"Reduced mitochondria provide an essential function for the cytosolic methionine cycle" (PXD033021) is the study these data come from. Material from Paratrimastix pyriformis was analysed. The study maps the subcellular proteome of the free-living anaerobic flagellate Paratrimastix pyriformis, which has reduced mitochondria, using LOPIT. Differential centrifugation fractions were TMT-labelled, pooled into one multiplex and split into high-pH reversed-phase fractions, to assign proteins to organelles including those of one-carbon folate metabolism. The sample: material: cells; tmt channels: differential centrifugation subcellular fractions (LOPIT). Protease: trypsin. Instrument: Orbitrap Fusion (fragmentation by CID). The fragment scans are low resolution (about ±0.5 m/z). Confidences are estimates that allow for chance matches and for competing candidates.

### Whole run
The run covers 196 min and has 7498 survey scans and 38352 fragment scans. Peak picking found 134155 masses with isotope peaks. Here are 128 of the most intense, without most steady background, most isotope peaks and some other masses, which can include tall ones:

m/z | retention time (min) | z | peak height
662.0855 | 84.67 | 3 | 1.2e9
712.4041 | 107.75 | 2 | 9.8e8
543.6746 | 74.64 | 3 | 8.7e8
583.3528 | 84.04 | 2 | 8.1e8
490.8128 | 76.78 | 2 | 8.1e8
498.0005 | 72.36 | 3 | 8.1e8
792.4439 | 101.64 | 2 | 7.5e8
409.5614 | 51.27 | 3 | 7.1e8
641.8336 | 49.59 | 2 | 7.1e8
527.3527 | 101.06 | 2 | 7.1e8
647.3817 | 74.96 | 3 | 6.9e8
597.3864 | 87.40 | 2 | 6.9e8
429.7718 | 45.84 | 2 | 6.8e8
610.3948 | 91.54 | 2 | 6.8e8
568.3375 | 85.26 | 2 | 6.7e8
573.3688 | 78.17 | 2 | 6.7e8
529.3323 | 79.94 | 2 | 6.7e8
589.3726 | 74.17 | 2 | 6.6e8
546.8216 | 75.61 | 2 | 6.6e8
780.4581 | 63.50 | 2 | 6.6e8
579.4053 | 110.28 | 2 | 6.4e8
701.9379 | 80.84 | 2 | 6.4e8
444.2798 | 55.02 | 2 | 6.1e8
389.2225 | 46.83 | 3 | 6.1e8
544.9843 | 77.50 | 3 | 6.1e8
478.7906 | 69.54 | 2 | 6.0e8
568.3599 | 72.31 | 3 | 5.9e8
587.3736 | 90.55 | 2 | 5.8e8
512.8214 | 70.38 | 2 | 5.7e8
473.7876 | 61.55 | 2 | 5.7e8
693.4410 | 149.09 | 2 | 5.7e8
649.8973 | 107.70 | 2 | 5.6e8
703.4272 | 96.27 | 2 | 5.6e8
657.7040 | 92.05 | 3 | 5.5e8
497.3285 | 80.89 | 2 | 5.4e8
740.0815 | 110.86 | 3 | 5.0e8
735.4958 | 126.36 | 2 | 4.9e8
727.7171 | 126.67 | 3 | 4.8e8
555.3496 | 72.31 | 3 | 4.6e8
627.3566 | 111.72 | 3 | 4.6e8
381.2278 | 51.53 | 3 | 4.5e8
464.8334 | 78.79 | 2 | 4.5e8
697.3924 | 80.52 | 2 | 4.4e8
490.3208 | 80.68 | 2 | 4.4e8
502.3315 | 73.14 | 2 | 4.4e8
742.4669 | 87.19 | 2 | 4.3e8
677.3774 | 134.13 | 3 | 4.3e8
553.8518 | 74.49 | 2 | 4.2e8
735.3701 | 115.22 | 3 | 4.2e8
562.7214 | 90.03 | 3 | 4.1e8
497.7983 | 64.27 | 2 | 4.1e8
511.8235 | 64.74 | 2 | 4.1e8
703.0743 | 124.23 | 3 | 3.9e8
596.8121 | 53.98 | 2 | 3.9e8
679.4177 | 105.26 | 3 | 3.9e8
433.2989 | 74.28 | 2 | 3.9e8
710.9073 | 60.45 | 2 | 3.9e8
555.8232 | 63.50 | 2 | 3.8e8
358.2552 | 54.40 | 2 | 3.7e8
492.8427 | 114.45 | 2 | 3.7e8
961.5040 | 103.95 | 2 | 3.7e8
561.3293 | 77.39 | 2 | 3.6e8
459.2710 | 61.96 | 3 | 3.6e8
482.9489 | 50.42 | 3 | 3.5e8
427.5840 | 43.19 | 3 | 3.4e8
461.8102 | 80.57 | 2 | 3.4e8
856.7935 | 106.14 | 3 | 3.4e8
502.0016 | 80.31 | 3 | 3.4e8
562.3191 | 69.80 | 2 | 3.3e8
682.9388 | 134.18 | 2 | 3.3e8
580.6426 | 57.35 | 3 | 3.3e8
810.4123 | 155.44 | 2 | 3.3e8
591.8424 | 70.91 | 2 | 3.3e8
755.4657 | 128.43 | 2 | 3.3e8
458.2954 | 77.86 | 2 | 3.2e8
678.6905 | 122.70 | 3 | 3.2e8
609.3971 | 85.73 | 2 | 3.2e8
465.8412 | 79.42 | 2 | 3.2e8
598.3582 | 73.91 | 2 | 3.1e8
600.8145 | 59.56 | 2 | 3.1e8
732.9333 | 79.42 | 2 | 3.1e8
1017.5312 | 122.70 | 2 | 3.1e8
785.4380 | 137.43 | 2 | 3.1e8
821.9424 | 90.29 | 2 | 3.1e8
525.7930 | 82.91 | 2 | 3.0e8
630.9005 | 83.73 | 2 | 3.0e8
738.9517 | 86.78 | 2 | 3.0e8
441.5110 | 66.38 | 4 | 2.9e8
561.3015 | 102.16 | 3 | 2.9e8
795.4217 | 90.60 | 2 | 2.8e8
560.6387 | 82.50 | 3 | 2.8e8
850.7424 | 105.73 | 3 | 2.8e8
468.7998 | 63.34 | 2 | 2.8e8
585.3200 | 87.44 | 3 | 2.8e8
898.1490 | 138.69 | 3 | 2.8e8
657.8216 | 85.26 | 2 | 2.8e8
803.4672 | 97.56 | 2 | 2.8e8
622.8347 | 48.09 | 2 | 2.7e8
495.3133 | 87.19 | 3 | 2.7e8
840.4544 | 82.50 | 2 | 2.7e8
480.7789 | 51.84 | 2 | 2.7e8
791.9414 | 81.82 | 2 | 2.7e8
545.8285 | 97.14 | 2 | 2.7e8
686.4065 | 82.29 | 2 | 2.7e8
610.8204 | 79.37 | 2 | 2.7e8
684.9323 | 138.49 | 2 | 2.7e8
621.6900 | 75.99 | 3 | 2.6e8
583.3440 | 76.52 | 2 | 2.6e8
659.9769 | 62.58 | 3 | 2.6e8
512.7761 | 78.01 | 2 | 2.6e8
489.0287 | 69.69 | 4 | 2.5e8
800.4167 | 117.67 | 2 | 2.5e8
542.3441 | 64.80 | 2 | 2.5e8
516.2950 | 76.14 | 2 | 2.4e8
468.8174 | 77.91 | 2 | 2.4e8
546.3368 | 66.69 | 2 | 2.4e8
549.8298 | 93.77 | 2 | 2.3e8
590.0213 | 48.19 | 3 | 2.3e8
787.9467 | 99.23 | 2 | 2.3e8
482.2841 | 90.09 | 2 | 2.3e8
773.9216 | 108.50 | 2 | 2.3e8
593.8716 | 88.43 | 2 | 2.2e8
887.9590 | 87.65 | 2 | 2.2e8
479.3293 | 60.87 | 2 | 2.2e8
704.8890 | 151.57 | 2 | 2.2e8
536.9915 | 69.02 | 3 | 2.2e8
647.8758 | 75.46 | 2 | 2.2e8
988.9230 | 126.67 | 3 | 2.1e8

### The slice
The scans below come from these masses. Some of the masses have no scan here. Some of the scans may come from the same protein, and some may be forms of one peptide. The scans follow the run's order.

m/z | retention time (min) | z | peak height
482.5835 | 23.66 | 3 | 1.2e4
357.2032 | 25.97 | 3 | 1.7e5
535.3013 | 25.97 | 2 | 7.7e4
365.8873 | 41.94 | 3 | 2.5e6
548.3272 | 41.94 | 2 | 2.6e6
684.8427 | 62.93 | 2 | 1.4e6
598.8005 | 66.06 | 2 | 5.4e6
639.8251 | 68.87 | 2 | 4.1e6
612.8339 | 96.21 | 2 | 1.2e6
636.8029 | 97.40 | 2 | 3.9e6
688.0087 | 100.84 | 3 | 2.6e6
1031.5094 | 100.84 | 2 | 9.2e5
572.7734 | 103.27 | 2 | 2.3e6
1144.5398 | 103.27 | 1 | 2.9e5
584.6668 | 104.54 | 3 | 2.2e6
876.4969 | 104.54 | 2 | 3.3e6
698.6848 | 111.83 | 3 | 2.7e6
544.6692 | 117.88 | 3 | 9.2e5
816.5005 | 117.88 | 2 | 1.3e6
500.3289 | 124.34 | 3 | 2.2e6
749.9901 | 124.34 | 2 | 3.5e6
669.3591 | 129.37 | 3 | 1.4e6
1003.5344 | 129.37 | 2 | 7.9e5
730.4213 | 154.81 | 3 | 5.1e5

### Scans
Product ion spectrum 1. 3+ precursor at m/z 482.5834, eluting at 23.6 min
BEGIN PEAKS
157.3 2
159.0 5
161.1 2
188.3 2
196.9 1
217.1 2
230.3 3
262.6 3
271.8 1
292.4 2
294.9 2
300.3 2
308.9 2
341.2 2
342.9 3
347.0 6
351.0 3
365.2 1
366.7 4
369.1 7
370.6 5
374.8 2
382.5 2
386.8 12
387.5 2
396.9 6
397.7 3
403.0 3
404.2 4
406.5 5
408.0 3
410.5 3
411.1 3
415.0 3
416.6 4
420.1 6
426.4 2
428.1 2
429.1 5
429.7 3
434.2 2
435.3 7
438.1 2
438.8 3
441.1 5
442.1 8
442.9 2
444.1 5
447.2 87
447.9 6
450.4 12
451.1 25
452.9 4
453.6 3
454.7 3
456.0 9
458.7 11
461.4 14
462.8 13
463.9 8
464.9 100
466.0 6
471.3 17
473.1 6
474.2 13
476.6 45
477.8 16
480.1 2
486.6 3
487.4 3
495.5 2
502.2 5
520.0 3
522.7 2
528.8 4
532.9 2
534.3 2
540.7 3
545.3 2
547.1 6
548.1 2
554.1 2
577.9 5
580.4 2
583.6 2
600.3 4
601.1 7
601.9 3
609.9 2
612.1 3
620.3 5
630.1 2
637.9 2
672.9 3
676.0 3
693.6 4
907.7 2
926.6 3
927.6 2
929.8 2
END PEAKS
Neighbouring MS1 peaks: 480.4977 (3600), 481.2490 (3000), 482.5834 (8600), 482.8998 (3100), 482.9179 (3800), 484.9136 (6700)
Match: none found

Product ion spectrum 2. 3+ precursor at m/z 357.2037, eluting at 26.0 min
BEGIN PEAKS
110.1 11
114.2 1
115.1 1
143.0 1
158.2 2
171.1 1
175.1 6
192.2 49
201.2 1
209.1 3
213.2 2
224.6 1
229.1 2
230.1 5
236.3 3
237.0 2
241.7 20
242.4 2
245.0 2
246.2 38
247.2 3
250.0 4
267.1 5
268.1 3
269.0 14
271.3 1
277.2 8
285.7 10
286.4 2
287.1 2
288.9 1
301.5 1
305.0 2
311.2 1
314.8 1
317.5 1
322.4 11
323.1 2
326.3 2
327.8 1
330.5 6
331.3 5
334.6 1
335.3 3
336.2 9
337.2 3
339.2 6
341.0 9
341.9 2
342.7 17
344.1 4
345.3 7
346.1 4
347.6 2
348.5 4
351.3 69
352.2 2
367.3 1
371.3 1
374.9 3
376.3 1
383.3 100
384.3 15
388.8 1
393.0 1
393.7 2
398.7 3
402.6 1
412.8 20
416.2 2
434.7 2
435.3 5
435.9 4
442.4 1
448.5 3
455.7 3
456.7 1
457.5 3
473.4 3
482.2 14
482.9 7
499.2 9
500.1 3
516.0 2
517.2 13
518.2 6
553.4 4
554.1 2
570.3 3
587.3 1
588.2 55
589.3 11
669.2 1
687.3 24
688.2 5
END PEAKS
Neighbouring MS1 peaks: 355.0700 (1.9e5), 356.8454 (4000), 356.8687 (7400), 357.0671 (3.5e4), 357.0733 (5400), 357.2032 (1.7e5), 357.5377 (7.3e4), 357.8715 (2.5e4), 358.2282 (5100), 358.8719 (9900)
Match: [TMT6plex]-EGTAVHAR 99%
Protein: 60S ribosomal protein L25 (PAPYR_9730, A0ABQ8UET1)
Labelled peaks:
y3 383.3
prec-18^3 351.3
b4 588.2
y3^2 192.2
y2 246.2
b5 687.3
y4^2 241.7
b6^2 412.8
y3 iso1 384.3
y4 482.2
b3 517.2
b4 iso1 589.3
imm. H 110.1
b4-18^2 285.7
b3-18 499.2
y5^2 277.2
y1 175.1
b5 iso1 688.2
b3-18 iso1 500.1
b2 416.2

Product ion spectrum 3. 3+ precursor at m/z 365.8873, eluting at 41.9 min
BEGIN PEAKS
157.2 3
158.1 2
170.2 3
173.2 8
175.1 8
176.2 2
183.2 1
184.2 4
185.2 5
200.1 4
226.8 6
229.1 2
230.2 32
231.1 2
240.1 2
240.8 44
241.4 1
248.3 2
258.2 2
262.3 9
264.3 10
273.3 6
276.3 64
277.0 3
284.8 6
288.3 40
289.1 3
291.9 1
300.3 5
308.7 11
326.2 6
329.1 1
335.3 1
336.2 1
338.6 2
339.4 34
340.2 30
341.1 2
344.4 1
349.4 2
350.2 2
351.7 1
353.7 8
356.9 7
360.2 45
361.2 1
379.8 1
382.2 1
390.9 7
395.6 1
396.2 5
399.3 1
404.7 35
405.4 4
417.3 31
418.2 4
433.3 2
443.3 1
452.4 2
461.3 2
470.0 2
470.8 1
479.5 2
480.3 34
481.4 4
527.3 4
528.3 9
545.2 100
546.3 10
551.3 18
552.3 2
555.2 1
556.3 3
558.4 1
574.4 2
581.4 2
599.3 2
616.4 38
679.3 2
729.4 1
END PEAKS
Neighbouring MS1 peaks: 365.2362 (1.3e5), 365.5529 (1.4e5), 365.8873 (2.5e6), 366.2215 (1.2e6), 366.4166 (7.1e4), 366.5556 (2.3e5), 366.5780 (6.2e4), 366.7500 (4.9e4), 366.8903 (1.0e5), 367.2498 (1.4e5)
Match: [TMT6plex]-HIAQELR 99%
Protein: RNA helicase (PAPYR_216, A0ABQ8UV61)
Labelled peaks:
y4 545.2
b3^2 276.3
prec-18^3 360.2
b2^2 240.8
y2 288.3
y5 616.4
b5^2 404.7
b2 480.3
a1 339.4
y3 417.3
b3 551.3
y5^2 308.7
y4-18^2 264.3
y4 iso1 546.3
y4-17 528.3
y1 175.1
y4^2 273.3
b2 iso1 481.4
y3 iso1 418.2
b1^2 184.2
y1-18 157.2
b3 iso1 552.3

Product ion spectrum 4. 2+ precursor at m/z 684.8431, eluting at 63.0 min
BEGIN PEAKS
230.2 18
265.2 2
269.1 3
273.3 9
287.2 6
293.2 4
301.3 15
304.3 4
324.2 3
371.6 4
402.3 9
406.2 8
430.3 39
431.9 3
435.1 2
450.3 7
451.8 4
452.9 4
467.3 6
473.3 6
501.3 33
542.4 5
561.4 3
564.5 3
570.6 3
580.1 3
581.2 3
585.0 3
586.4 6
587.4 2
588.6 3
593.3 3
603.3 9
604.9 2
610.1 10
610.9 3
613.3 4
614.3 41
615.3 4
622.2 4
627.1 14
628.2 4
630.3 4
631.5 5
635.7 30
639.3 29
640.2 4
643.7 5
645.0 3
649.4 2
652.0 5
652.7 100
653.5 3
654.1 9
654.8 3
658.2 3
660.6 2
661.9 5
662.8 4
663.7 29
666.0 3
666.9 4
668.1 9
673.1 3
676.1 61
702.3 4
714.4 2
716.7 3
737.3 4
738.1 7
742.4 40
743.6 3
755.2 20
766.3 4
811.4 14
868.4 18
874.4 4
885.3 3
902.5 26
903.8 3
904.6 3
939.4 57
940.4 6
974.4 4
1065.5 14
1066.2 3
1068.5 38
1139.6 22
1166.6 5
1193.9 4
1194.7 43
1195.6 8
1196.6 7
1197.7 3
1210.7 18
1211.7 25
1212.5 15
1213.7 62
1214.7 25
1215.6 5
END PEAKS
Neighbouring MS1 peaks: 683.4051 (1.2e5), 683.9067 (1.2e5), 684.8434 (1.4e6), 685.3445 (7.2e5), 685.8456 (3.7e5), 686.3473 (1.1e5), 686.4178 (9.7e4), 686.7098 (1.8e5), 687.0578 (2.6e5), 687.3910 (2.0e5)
Match: [TMT6plex]-AEAIQC[Carbamidomethyl]YER 99%
Protein: Transcription factor IIIC-gamma subunit (PAPYR_5719, A0ABQ8ULD2)
Labelled peaks:
prec-18^2 676.1
y7 939.4
b8 1194.7
b4 614.3
b5 742.4
b2 430.3
y8 1068.5
b3 501.3
b6 902.5
y5 755.2
y6 868.4
b1 301.3
y4 627.1
b7 1065.5
y4-17 610.1
a1 273.3
a2 402.3
b8 iso1 1195.6
y3-17 450.3
y7 iso1 940.4
a3 473.3
y3 467.3
y2-17 287.2
y4 iso1 628.2
b4 iso1 615.3
y2 304.3
y5-18 737.3
y4-17 iso1 610.9

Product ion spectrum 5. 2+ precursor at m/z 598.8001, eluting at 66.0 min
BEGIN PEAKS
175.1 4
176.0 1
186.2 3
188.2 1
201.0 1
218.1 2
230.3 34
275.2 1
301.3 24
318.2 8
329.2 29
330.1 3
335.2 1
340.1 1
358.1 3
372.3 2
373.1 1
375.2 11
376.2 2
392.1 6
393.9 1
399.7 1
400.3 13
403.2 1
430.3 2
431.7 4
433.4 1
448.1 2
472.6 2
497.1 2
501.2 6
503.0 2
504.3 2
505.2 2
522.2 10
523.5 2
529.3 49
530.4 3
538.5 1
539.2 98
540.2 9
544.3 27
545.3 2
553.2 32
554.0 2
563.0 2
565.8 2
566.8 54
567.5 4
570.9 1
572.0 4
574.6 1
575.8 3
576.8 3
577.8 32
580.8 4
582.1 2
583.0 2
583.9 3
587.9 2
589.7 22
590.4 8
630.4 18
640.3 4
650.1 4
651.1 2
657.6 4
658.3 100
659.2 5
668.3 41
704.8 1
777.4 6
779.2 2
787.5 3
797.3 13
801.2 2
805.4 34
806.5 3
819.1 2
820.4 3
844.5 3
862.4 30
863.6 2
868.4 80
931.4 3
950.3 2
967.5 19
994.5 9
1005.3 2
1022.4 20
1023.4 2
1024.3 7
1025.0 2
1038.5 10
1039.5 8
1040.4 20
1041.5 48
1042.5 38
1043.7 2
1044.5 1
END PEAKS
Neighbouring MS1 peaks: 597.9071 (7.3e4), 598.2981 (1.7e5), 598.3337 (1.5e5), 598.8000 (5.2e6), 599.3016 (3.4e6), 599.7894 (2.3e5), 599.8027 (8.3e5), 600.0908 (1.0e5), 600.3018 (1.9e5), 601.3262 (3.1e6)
Match: [TMT6plex]-VAEEFGC[Carbamidomethyl]R 99%
Protein: RNA helicase (PAPYR_216, A0ABQ8UV61)
Labelled peaks:
b4 658.3
y4 539.2
y7 868.4
b3 529.3
y5 668.3
b5 805.4
b6 862.4
b1 329.2
a1 301.3
prec-18^2 589.7
b7 1022.4
a4 630.4
b2 400.3
y6 797.3
y3-17 375.2
y4-17 522.2
y4 iso1 540.2
a7 994.5
a5 777.4
y3 392.1
b4 iso1 659.2
b4-18 640.3
y1 175.1
b3 iso1 530.4
b5 iso1 806.5
b6-18 844.5
b5-18 787.5
y3-17 iso1 376.2
a2 372.3
b7 iso1 1023.4

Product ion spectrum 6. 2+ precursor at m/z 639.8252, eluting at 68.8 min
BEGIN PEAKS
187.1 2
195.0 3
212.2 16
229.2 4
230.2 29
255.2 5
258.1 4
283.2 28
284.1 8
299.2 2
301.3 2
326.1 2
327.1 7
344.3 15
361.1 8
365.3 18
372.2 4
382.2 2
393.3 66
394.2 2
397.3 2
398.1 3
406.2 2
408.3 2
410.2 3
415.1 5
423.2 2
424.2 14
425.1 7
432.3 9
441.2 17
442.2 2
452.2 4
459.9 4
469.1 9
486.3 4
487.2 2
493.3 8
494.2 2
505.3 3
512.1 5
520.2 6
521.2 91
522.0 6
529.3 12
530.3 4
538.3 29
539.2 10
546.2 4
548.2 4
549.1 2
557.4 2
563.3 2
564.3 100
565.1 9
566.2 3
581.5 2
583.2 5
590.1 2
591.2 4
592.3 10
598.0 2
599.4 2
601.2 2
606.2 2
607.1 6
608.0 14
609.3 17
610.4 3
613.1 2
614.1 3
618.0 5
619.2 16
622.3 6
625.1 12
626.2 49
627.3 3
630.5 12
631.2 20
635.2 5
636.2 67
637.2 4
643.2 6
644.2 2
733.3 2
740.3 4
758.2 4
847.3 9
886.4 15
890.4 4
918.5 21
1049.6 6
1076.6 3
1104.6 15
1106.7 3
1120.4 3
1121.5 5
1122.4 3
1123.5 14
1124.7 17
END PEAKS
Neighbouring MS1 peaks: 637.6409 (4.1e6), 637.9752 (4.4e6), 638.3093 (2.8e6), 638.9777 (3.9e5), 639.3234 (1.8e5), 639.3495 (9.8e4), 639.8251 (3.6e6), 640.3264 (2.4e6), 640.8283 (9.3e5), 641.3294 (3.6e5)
Match: [TMT6plex]-YQDPNAWR 99%
Protein: RNA helicase (PAPYR_216, A0ABQ8UV61)
Labelled peaks:
b2 521.2
b3 636.2
b1 393.3
b6 918.5
a1 365.3
b3-17 619.2
b7 1104.6
y7 886.4
y2-17 344.3
y4-17 529.3
y3 432.3
b5 847.3
y2 361.1
a2 493.3
b3 iso1 637.2
y6-18 740.3
y4-17 iso1 530.3
a7 1076.6
b4 733.3
b1 iso1 394.2

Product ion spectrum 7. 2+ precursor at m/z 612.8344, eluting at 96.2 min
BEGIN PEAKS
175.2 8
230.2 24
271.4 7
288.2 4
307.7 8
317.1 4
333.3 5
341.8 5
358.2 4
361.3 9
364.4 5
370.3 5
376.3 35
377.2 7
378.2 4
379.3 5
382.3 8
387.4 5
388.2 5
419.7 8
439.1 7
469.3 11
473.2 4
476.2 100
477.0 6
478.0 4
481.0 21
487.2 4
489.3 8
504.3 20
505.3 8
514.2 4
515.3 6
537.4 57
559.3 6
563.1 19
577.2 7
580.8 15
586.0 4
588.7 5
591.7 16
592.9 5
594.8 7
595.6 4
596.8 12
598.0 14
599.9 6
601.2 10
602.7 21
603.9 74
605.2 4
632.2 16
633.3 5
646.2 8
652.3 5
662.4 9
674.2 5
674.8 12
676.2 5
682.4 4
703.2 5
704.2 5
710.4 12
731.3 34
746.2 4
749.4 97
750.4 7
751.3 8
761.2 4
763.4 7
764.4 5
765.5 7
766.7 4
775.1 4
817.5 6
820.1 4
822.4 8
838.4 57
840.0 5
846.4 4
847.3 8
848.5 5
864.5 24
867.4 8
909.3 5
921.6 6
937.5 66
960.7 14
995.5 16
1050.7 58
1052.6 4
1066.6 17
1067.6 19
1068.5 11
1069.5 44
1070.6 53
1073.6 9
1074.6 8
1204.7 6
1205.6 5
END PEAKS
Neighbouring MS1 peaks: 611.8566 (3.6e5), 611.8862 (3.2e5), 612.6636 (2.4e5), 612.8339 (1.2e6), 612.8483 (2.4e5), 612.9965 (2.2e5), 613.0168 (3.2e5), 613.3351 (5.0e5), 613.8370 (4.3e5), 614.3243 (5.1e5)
Match: [TMT6plex]-MDSFQVIR 99%
Protein: 60S ribosomal protein L25 (PAPYR_9730, A0ABQ8UET1)
Labelled peaks:
b2 476.2
y6 749.4
prec-18^2 603.9
b6 937.5
b7 1050.7
b5 838.4
y7 864.5
b4 710.4
y5 662.4
b1 361.3
y1 175.2
y6 iso1 750.4
b2 iso1 477.0
y4 515.3
a1 333.3
y3 387.4
y3-17 370.3
a4 682.4
y2 288.2
y7-18 846.4

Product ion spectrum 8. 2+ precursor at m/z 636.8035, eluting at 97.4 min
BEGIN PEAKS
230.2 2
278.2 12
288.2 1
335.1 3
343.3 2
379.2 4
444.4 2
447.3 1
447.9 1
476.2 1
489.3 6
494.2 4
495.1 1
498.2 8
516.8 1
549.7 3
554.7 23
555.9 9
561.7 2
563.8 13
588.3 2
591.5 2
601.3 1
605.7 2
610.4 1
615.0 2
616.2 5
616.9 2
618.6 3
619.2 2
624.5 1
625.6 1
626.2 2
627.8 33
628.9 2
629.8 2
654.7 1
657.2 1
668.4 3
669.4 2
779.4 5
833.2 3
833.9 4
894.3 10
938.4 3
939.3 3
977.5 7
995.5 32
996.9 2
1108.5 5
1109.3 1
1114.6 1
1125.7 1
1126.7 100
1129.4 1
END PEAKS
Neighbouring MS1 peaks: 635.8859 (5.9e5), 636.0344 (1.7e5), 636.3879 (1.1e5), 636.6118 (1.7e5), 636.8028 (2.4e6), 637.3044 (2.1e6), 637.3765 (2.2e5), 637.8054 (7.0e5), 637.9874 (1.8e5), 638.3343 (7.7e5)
Match: [TMT6plex]-LTGDYDTMQ 99%
Protein: 60S ribosomal protein L25 (PAPYR_9730, A0ABQ8UET1)
Labelled peaks:
b8 1126.7
prec-18^2 627.8
b7 995.5
y2 278.2
b6 894.3
b7-18 977.5
b8-18 1108.5
b5 779.4
b4 616.2
y4 494.2
y3 379.2
y4 iso1 495.1

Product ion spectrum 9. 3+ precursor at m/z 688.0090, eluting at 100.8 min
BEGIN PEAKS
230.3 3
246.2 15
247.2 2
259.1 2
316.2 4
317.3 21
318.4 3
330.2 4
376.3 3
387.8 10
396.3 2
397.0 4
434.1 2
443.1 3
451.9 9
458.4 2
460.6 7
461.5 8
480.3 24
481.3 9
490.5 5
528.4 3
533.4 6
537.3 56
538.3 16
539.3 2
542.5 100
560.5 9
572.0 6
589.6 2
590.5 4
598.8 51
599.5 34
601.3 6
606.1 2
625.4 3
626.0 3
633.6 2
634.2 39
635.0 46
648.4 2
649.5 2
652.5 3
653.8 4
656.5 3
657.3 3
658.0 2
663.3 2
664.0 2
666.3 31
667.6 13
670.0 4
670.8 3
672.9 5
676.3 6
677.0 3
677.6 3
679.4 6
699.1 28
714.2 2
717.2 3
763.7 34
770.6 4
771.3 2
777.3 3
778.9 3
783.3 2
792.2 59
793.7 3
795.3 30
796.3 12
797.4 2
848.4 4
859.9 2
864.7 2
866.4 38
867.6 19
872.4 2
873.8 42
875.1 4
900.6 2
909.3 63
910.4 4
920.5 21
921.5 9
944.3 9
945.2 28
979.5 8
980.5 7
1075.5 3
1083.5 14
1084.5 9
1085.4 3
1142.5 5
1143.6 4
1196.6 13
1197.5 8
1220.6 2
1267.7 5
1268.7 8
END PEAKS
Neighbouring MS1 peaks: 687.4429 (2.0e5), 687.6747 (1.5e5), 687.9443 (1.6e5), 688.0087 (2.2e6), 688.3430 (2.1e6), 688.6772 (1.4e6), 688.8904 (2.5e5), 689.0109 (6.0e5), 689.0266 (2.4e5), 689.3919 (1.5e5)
Match: [TMT6plex]-TTQMTQYLAEEGYAAR 99%
Protein: RNA helicase (PAPYR_216, A0ABQ8UV61)
Labelled peaks:
b14^2 909.3
b12^2 792.2
y5 537.3
b8^2 598.8
b13^2 873.8
b9^2 634.2
y8 or y15^2 866.4
b11^2 763.7
y6 666.3
y7 795.3
b10^2 699.1
y4 480.3
b6 920.5
y3 317.3
y5 iso1 538.3
y2 246.2
b7 1083.5
b8 1196.6
y7 iso1 796.3
b6 iso1 921.5
b15^2 944.3
b7 iso1 1084.5
y4 iso1 481.3
y9 979.5
b8 iso1 1197.5
b9 1267.7
y10 1142.5
y10 iso1 1143.6

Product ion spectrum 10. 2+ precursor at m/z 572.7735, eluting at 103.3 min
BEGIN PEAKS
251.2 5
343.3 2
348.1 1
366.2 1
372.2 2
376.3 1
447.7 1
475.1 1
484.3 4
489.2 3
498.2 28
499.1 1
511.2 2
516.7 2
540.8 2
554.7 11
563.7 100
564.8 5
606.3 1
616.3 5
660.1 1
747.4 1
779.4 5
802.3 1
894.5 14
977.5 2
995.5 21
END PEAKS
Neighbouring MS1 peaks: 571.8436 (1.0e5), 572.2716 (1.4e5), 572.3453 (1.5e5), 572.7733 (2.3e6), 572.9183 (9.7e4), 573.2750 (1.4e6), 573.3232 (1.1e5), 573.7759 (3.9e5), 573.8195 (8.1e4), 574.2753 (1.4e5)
Compared with scan 8, this peptide measures about 128.06 Da lighter. The peaks in common include scan 8's b4, b5, b6 and b7. Moved by the same mass: scan 8's y3 to 251.2 (y2 here).
Match: [TMT6plex]-LTGDYDTM 99%
Protein: 60S ribosomal protein L25 (PAPYR_9730, A0ABQ8UET1)
Labelled peaks:
prec-18^2 563.7
b7 995.5
b6 894.5
b5 779.4
y2 251.2
b4 616.3
b3-17 484.3
y4-18 511.2
b7-18 977.5
b1 343.3

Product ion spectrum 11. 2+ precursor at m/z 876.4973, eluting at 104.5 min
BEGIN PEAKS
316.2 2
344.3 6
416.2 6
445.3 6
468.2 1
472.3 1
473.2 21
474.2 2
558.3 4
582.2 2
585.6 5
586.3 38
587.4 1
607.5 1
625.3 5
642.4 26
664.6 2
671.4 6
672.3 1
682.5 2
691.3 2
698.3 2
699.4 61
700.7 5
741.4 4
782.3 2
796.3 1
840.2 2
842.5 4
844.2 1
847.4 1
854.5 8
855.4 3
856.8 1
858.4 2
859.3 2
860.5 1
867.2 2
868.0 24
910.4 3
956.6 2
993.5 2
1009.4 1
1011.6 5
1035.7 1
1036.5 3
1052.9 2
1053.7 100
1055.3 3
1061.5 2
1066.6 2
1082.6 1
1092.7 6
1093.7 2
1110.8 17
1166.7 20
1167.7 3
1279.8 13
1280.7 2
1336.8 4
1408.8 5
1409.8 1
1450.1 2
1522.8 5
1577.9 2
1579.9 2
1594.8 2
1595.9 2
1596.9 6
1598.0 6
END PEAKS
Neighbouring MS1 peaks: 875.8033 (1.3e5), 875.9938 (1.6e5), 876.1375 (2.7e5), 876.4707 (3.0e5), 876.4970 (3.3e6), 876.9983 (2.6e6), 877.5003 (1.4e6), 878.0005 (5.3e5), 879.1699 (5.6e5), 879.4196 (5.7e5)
Match: [TMT6plex]-NELLPNTVPEIQR 99%
Protein: RNA helicase (PAPYR_216, A0ABQ8UV61)
Labelled peaks:
y9 1053.7
b4 699.4
b3 586.3
y5 642.4
b2 473.2
y10 1166.7
b8 1110.8
y11 1279.8
b8-18 1092.7
a2 445.3
y3 416.2
b1 344.3
a4 671.4
b7 1011.6
y12 1408.8
y5-17 625.3
b10 1336.8
a3 558.3
y7 842.5
y6 741.4
b6 910.4
y9-17 1036.5
y10 iso1 1167.7
b12 1577.9
b4-17 682.5
y11 iso1 1280.7
b2 iso1 474.2
y12 iso1 1409.8
b3 iso1 587.4

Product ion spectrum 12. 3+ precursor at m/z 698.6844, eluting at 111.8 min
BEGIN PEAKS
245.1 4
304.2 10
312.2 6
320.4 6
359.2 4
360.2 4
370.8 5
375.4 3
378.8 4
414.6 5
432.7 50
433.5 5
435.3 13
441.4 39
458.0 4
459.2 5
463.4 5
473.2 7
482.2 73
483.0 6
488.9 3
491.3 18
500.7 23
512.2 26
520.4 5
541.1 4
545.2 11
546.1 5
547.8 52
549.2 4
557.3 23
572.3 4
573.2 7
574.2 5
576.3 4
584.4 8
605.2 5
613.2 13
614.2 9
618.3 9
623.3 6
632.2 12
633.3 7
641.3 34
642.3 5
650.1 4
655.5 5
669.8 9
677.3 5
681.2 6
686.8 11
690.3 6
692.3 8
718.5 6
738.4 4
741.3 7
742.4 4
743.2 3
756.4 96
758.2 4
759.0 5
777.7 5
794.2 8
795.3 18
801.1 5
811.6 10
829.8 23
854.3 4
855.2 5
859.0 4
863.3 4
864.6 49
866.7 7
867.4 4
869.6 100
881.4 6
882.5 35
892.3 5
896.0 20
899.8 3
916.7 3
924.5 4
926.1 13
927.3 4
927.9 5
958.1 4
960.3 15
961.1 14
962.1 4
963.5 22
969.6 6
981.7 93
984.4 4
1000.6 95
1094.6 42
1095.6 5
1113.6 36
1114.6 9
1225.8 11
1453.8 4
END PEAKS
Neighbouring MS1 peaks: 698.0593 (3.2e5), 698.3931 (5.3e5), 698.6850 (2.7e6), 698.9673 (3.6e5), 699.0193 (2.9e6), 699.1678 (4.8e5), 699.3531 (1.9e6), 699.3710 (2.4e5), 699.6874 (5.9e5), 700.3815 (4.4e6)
Match: [TMT6plex]-DLSSYSVIMLDEAHER 99%
Protein: RNA helicase (PAPYR_216, A0ABQ8UV61)
Labelled peaks:
y7 869.6
y6 756.4
y8 1000.6
b7 981.7
b8^2 547.8
b6-18 864.6
b8 1094.6
y3 441.4
y9 1113.6
b6 882.5
y5 641.3
y4 512.2
y8^2 500.7
y9^2 557.3
b7-18 963.5
b14^2 896.0
b7^2 491.3
b5 795.3
b15^2 960.3
b9^2 613.2
y7^2 435.3
b4 632.2
b9 1225.8
b3 545.2
y2 304.2
b10^2 669.8
y9 iso1 1114.6
y15^3 584.4
y5-18 623.3
y5 iso1 642.3
b3 iso1 546.1
y6-18 738.4
b11 1453.8

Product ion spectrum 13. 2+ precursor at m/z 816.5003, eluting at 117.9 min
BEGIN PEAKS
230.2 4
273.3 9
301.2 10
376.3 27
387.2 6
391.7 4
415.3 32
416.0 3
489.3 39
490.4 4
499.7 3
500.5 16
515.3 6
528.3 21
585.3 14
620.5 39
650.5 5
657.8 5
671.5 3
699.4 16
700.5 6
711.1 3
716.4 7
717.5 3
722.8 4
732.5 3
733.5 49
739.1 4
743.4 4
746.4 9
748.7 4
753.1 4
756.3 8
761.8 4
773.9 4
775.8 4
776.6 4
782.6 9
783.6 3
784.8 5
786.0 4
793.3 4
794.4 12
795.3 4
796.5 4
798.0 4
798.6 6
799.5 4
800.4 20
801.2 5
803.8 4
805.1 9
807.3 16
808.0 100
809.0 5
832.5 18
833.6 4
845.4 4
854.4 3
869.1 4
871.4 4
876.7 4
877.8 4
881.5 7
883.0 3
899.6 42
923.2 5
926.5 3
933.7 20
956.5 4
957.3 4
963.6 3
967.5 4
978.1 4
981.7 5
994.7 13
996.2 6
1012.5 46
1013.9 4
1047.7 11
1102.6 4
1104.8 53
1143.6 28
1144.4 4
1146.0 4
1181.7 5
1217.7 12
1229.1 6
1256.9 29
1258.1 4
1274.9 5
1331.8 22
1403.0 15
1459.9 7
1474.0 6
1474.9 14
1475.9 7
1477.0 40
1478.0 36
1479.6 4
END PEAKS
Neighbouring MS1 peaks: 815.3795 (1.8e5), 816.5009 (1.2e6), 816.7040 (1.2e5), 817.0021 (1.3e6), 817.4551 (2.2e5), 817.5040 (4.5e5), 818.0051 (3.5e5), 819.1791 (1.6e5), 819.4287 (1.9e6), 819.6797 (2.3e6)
Match: [TMT6plex]-ANLGNTVLMLK[TMT6plex] 99%
Protein: RNA helicase (PAPYR_216, A0ABQ8UV61)
Labelled peaks:
y8 1104.8
y4 733.5
b8 1012.5
b7 899.6
y3 620.5
y2 489.3
b2 415.3
b10 1256.9
b9 1143.6
y1 376.3
y10 1331.8
b3 528.3
b6 800.4
y6 933.7
y5 832.5
prec-18^2 807.3
a3 500.5
b5 699.4
b4 585.3
b8-18 994.7
y9 1217.7
y7 1047.7
b1 301.2
a1 273.3
b6-18 782.6
y4-17 716.4
b7-18 881.5
b5 iso1 700.5
a2 387.2
b6 iso1 801.2
y2 iso1 490.4
y5 iso1 833.6
y4-17 iso1 717.5
b6-18 iso1 783.6

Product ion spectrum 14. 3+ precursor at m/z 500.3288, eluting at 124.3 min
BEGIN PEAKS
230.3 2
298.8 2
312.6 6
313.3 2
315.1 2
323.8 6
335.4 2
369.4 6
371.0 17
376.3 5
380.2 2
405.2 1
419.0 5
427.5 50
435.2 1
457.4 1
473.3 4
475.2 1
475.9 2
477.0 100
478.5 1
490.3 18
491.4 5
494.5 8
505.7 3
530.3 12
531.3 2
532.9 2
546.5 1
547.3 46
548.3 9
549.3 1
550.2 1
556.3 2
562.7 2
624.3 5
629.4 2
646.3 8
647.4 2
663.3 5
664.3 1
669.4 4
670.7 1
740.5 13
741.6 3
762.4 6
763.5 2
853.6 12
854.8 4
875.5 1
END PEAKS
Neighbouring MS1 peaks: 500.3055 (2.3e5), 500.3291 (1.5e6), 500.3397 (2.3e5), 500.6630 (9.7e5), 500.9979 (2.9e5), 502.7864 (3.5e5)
Match: [TMT6plex]-NLVIALVGNK[TMT6plex] 99%
Protein: Ras-related protein Rab-2B (PAPYR_5833, A0ABQ8UGR3)
Labelled peaks:
b7^2 477.0
b6^2 427.5
y3 547.3
y2 490.3
b5^2 371.0
b5 740.5
b6 853.6
y3-17 530.3
y3 iso1 548.3
y4 646.3
y4^2 323.8
y1 376.3
y2 iso1 491.4
b4 669.4
b6 iso1 854.8
y2-17 473.3
b5 iso1 741.6
y4 iso1 647.4
b3 556.3
y3-17 iso1 531.3
y5^2 380.2

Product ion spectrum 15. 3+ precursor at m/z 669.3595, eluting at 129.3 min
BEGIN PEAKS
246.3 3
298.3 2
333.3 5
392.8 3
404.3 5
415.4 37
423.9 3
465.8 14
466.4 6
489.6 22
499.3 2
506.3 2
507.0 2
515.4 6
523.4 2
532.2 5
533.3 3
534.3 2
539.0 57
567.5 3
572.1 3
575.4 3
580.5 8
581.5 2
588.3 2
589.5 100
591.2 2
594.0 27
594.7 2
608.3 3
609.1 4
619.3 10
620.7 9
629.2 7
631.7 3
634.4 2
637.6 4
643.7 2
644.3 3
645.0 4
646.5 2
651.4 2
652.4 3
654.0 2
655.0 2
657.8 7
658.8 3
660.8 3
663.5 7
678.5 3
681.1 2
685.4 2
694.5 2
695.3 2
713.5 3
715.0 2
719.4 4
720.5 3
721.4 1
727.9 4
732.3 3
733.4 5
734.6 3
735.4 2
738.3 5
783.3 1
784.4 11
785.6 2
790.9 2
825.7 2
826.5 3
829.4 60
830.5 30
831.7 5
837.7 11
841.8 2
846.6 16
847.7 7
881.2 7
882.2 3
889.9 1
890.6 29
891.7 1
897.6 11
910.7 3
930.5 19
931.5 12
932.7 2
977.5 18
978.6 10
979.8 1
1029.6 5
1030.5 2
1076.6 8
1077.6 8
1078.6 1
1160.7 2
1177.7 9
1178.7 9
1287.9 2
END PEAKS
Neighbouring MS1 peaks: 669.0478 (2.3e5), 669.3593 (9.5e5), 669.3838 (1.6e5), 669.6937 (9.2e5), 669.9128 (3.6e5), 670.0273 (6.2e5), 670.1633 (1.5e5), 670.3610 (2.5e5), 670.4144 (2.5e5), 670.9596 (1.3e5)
Match: [TMT6plex]-LGMDSLMVTPISQASAR 99%
Protein: RNA helicase (PAPYR_216, A0ABQ8UV61)
Labelled peaks:
b9^2 589.5
y8 829.4
b8^2 539.0
y8^2 415.4
y8 iso1 830.5
b7^2 489.6
y9 930.5
b7 977.5
b6 846.6
y9^2 465.8
y9 iso1 931.5
b14^2 837.7
b7 iso1 978.6
y6 619.3
b9 1177.7
b9-18^2 or y11^2 580.5
b8 1076.6
b6 iso1 847.7
y5 532.2
b5 733.4
y4 404.3
y10 1029.6
y3 333.3
y2 246.3
y7 732.3
b5 iso1 734.6
y13^2 681.1
y10 iso1 1030.5
y11 1160.7
b11^2 694.5
b4 646.5

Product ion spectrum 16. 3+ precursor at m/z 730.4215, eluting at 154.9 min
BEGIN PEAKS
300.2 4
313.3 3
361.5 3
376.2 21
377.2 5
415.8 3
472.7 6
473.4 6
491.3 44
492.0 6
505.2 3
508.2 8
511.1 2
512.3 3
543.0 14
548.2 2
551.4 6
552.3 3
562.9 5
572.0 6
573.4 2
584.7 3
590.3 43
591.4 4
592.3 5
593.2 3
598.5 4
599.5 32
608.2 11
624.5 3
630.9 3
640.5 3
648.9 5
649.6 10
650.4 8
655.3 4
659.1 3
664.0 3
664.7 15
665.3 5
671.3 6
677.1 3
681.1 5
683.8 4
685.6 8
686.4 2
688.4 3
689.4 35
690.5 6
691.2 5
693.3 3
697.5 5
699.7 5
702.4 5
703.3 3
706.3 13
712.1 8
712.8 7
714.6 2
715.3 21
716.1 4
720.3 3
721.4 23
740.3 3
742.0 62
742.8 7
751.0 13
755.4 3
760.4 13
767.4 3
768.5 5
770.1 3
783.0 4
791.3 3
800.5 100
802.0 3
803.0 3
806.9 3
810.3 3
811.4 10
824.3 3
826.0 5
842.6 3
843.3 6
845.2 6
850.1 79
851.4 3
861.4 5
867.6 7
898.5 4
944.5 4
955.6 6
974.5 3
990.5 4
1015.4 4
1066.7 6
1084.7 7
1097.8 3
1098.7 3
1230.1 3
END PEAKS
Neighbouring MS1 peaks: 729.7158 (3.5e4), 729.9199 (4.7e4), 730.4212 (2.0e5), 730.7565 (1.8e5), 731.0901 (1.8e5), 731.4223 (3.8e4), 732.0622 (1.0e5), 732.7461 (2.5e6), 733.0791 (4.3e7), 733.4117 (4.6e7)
Match: [TMT6plex]-SEVDGQVASLLTAVVDK[TMT6plex] 99%
Protein: Transcription factor IIIC-gamma subunit (PAPYR_5719, A0ABQ8ULD2)
Labelled peaks:
b14^2 800.5
b15^2 850.1
b13-18^2 742.0
y2 491.3
y3 590.3
y4 689.4
b10-18^2 599.5
b12^2 715.3
y1 376.2
b11^2 or y11-17^2 664.7
b9-18^2 543.0
y5 760.4
b13^2 751.0
b12-18^2 706.3
b10^2 608.2
b8^2 508.2
y4 iso1 690.5
y6 861.4
y1 iso1 377.2
y3 iso1 591.4
b8 1015.4
b7 944.5

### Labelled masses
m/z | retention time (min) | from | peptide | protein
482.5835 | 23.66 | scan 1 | unlabelled | -
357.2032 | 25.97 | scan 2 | [TMT6plex]-EGTAVHAR | 60S ribosomal protein L25 (A0ABQ8UET1)
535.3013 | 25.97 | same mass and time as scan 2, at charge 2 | [TMT6plex]-EGTAVHAR | 60S ribosomal protein L25 (A0ABQ8UET1)
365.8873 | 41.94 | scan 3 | [TMT6plex]-HIAQELR | RNA helicase (A0ABQ8UV61)
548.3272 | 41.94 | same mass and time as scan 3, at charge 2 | [TMT6plex]-HIAQELR | RNA helicase (A0ABQ8UV61)
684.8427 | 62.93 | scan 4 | [TMT6plex]-AEAIQC[Carbamidomethyl]YER | Transcription factor IIIC-gamma subunit (A0ABQ8ULD2)
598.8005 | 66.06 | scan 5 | [TMT6plex]-VAEEFGC[Carbamidomethyl]R | RNA helicase (A0ABQ8UV61)
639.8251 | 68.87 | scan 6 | [TMT6plex]-YQDPNAWR | RNA helicase (A0ABQ8UV61)
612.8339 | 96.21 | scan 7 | [TMT6plex]-MDSFQVIR | 60S ribosomal protein L25 (A0ABQ8UET1)
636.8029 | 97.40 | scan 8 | [TMT6plex]-LTGDYDTMQ | 60S ribosomal protein L25 (A0ABQ8UET1)
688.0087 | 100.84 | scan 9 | [TMT6plex]-TTQMTQYLAEEGYAAR | RNA helicase (A0ABQ8UV61)
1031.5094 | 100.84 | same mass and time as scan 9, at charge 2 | [TMT6plex]-TTQMTQYLAEEGYAAR | RNA helicase (A0ABQ8UV61)
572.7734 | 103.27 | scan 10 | [TMT6plex]-LTGDYDTM | 60S ribosomal protein L25 (A0ABQ8UET1)
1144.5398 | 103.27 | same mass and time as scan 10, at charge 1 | [TMT6plex]-LTGDYDTM | 60S ribosomal protein L25 (A0ABQ8UET1)
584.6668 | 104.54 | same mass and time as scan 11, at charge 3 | [TMT6plex]-NELLPNTVPEIQR | RNA helicase (A0ABQ8UV61)
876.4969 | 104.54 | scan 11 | [TMT6plex]-NELLPNTVPEIQR | RNA helicase (A0ABQ8UV61)
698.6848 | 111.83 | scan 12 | [TMT6plex]-DLSSYSVIMLDEAHER | RNA helicase (A0ABQ8UV61)
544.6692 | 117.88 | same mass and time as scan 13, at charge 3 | [TMT6plex]-ANLGNTVLMLK[TMT6plex] | RNA helicase (A0ABQ8UV61)
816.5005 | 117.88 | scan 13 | [TMT6plex]-ANLGNTVLMLK[TMT6plex] | RNA helicase (A0ABQ8UV61)
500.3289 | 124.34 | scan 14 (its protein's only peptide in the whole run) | [TMT6plex]-NLVIALVGNK[TMT6plex] | Ras-related protein Rab-2B (A0ABQ8UGR3) (rests on one peptide)
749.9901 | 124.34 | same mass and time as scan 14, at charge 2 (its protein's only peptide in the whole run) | [TMT6plex]-NLVIALVGNK[TMT6plex] | Ras-related protein Rab-2B (A0ABQ8UGR3) (rests on one peptide)
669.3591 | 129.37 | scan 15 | [TMT6plex]-LGMDSLMVTPISQASAR | RNA helicase (A0ABQ8UV61)
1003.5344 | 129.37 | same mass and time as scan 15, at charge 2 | [TMT6plex]-LGMDSLMVTPISQASAR | RNA helicase (A0ABQ8UV61)
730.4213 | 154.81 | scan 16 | [TMT6plex]-SEVDGQVASLLTAVVDK[TMT6plex] | Transcription factor IIIC-gamma subunit (A0ABQ8ULD2)

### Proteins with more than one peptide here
- Scans 2, 7, 8 and 10: 4 peptides of 60S ribosomal protein L25 (PAPYR_9730, A0ABQ8UET1). These scans cover residues 5-12, 45-52 and 114-122 of its 130 residues.
- Scans 3, 5, 6, 9, 11, 12, 13 and 15: 8 peptides of RNA helicase (PAPYR_216, A0ABQ8UV61). These scans cover residues 431-437, 505-520, 540-547, 612-627, 806-822, 847-870 and 1134-1141 of its 1149 residues.
- Scans 4 and 16: 2 peptides of Transcription factor IIIC-gamma subunit (PAPYR_5719, A0ABQ8ULD2). These scans cover residues 499-507 and 563-579 of its 1278 residues.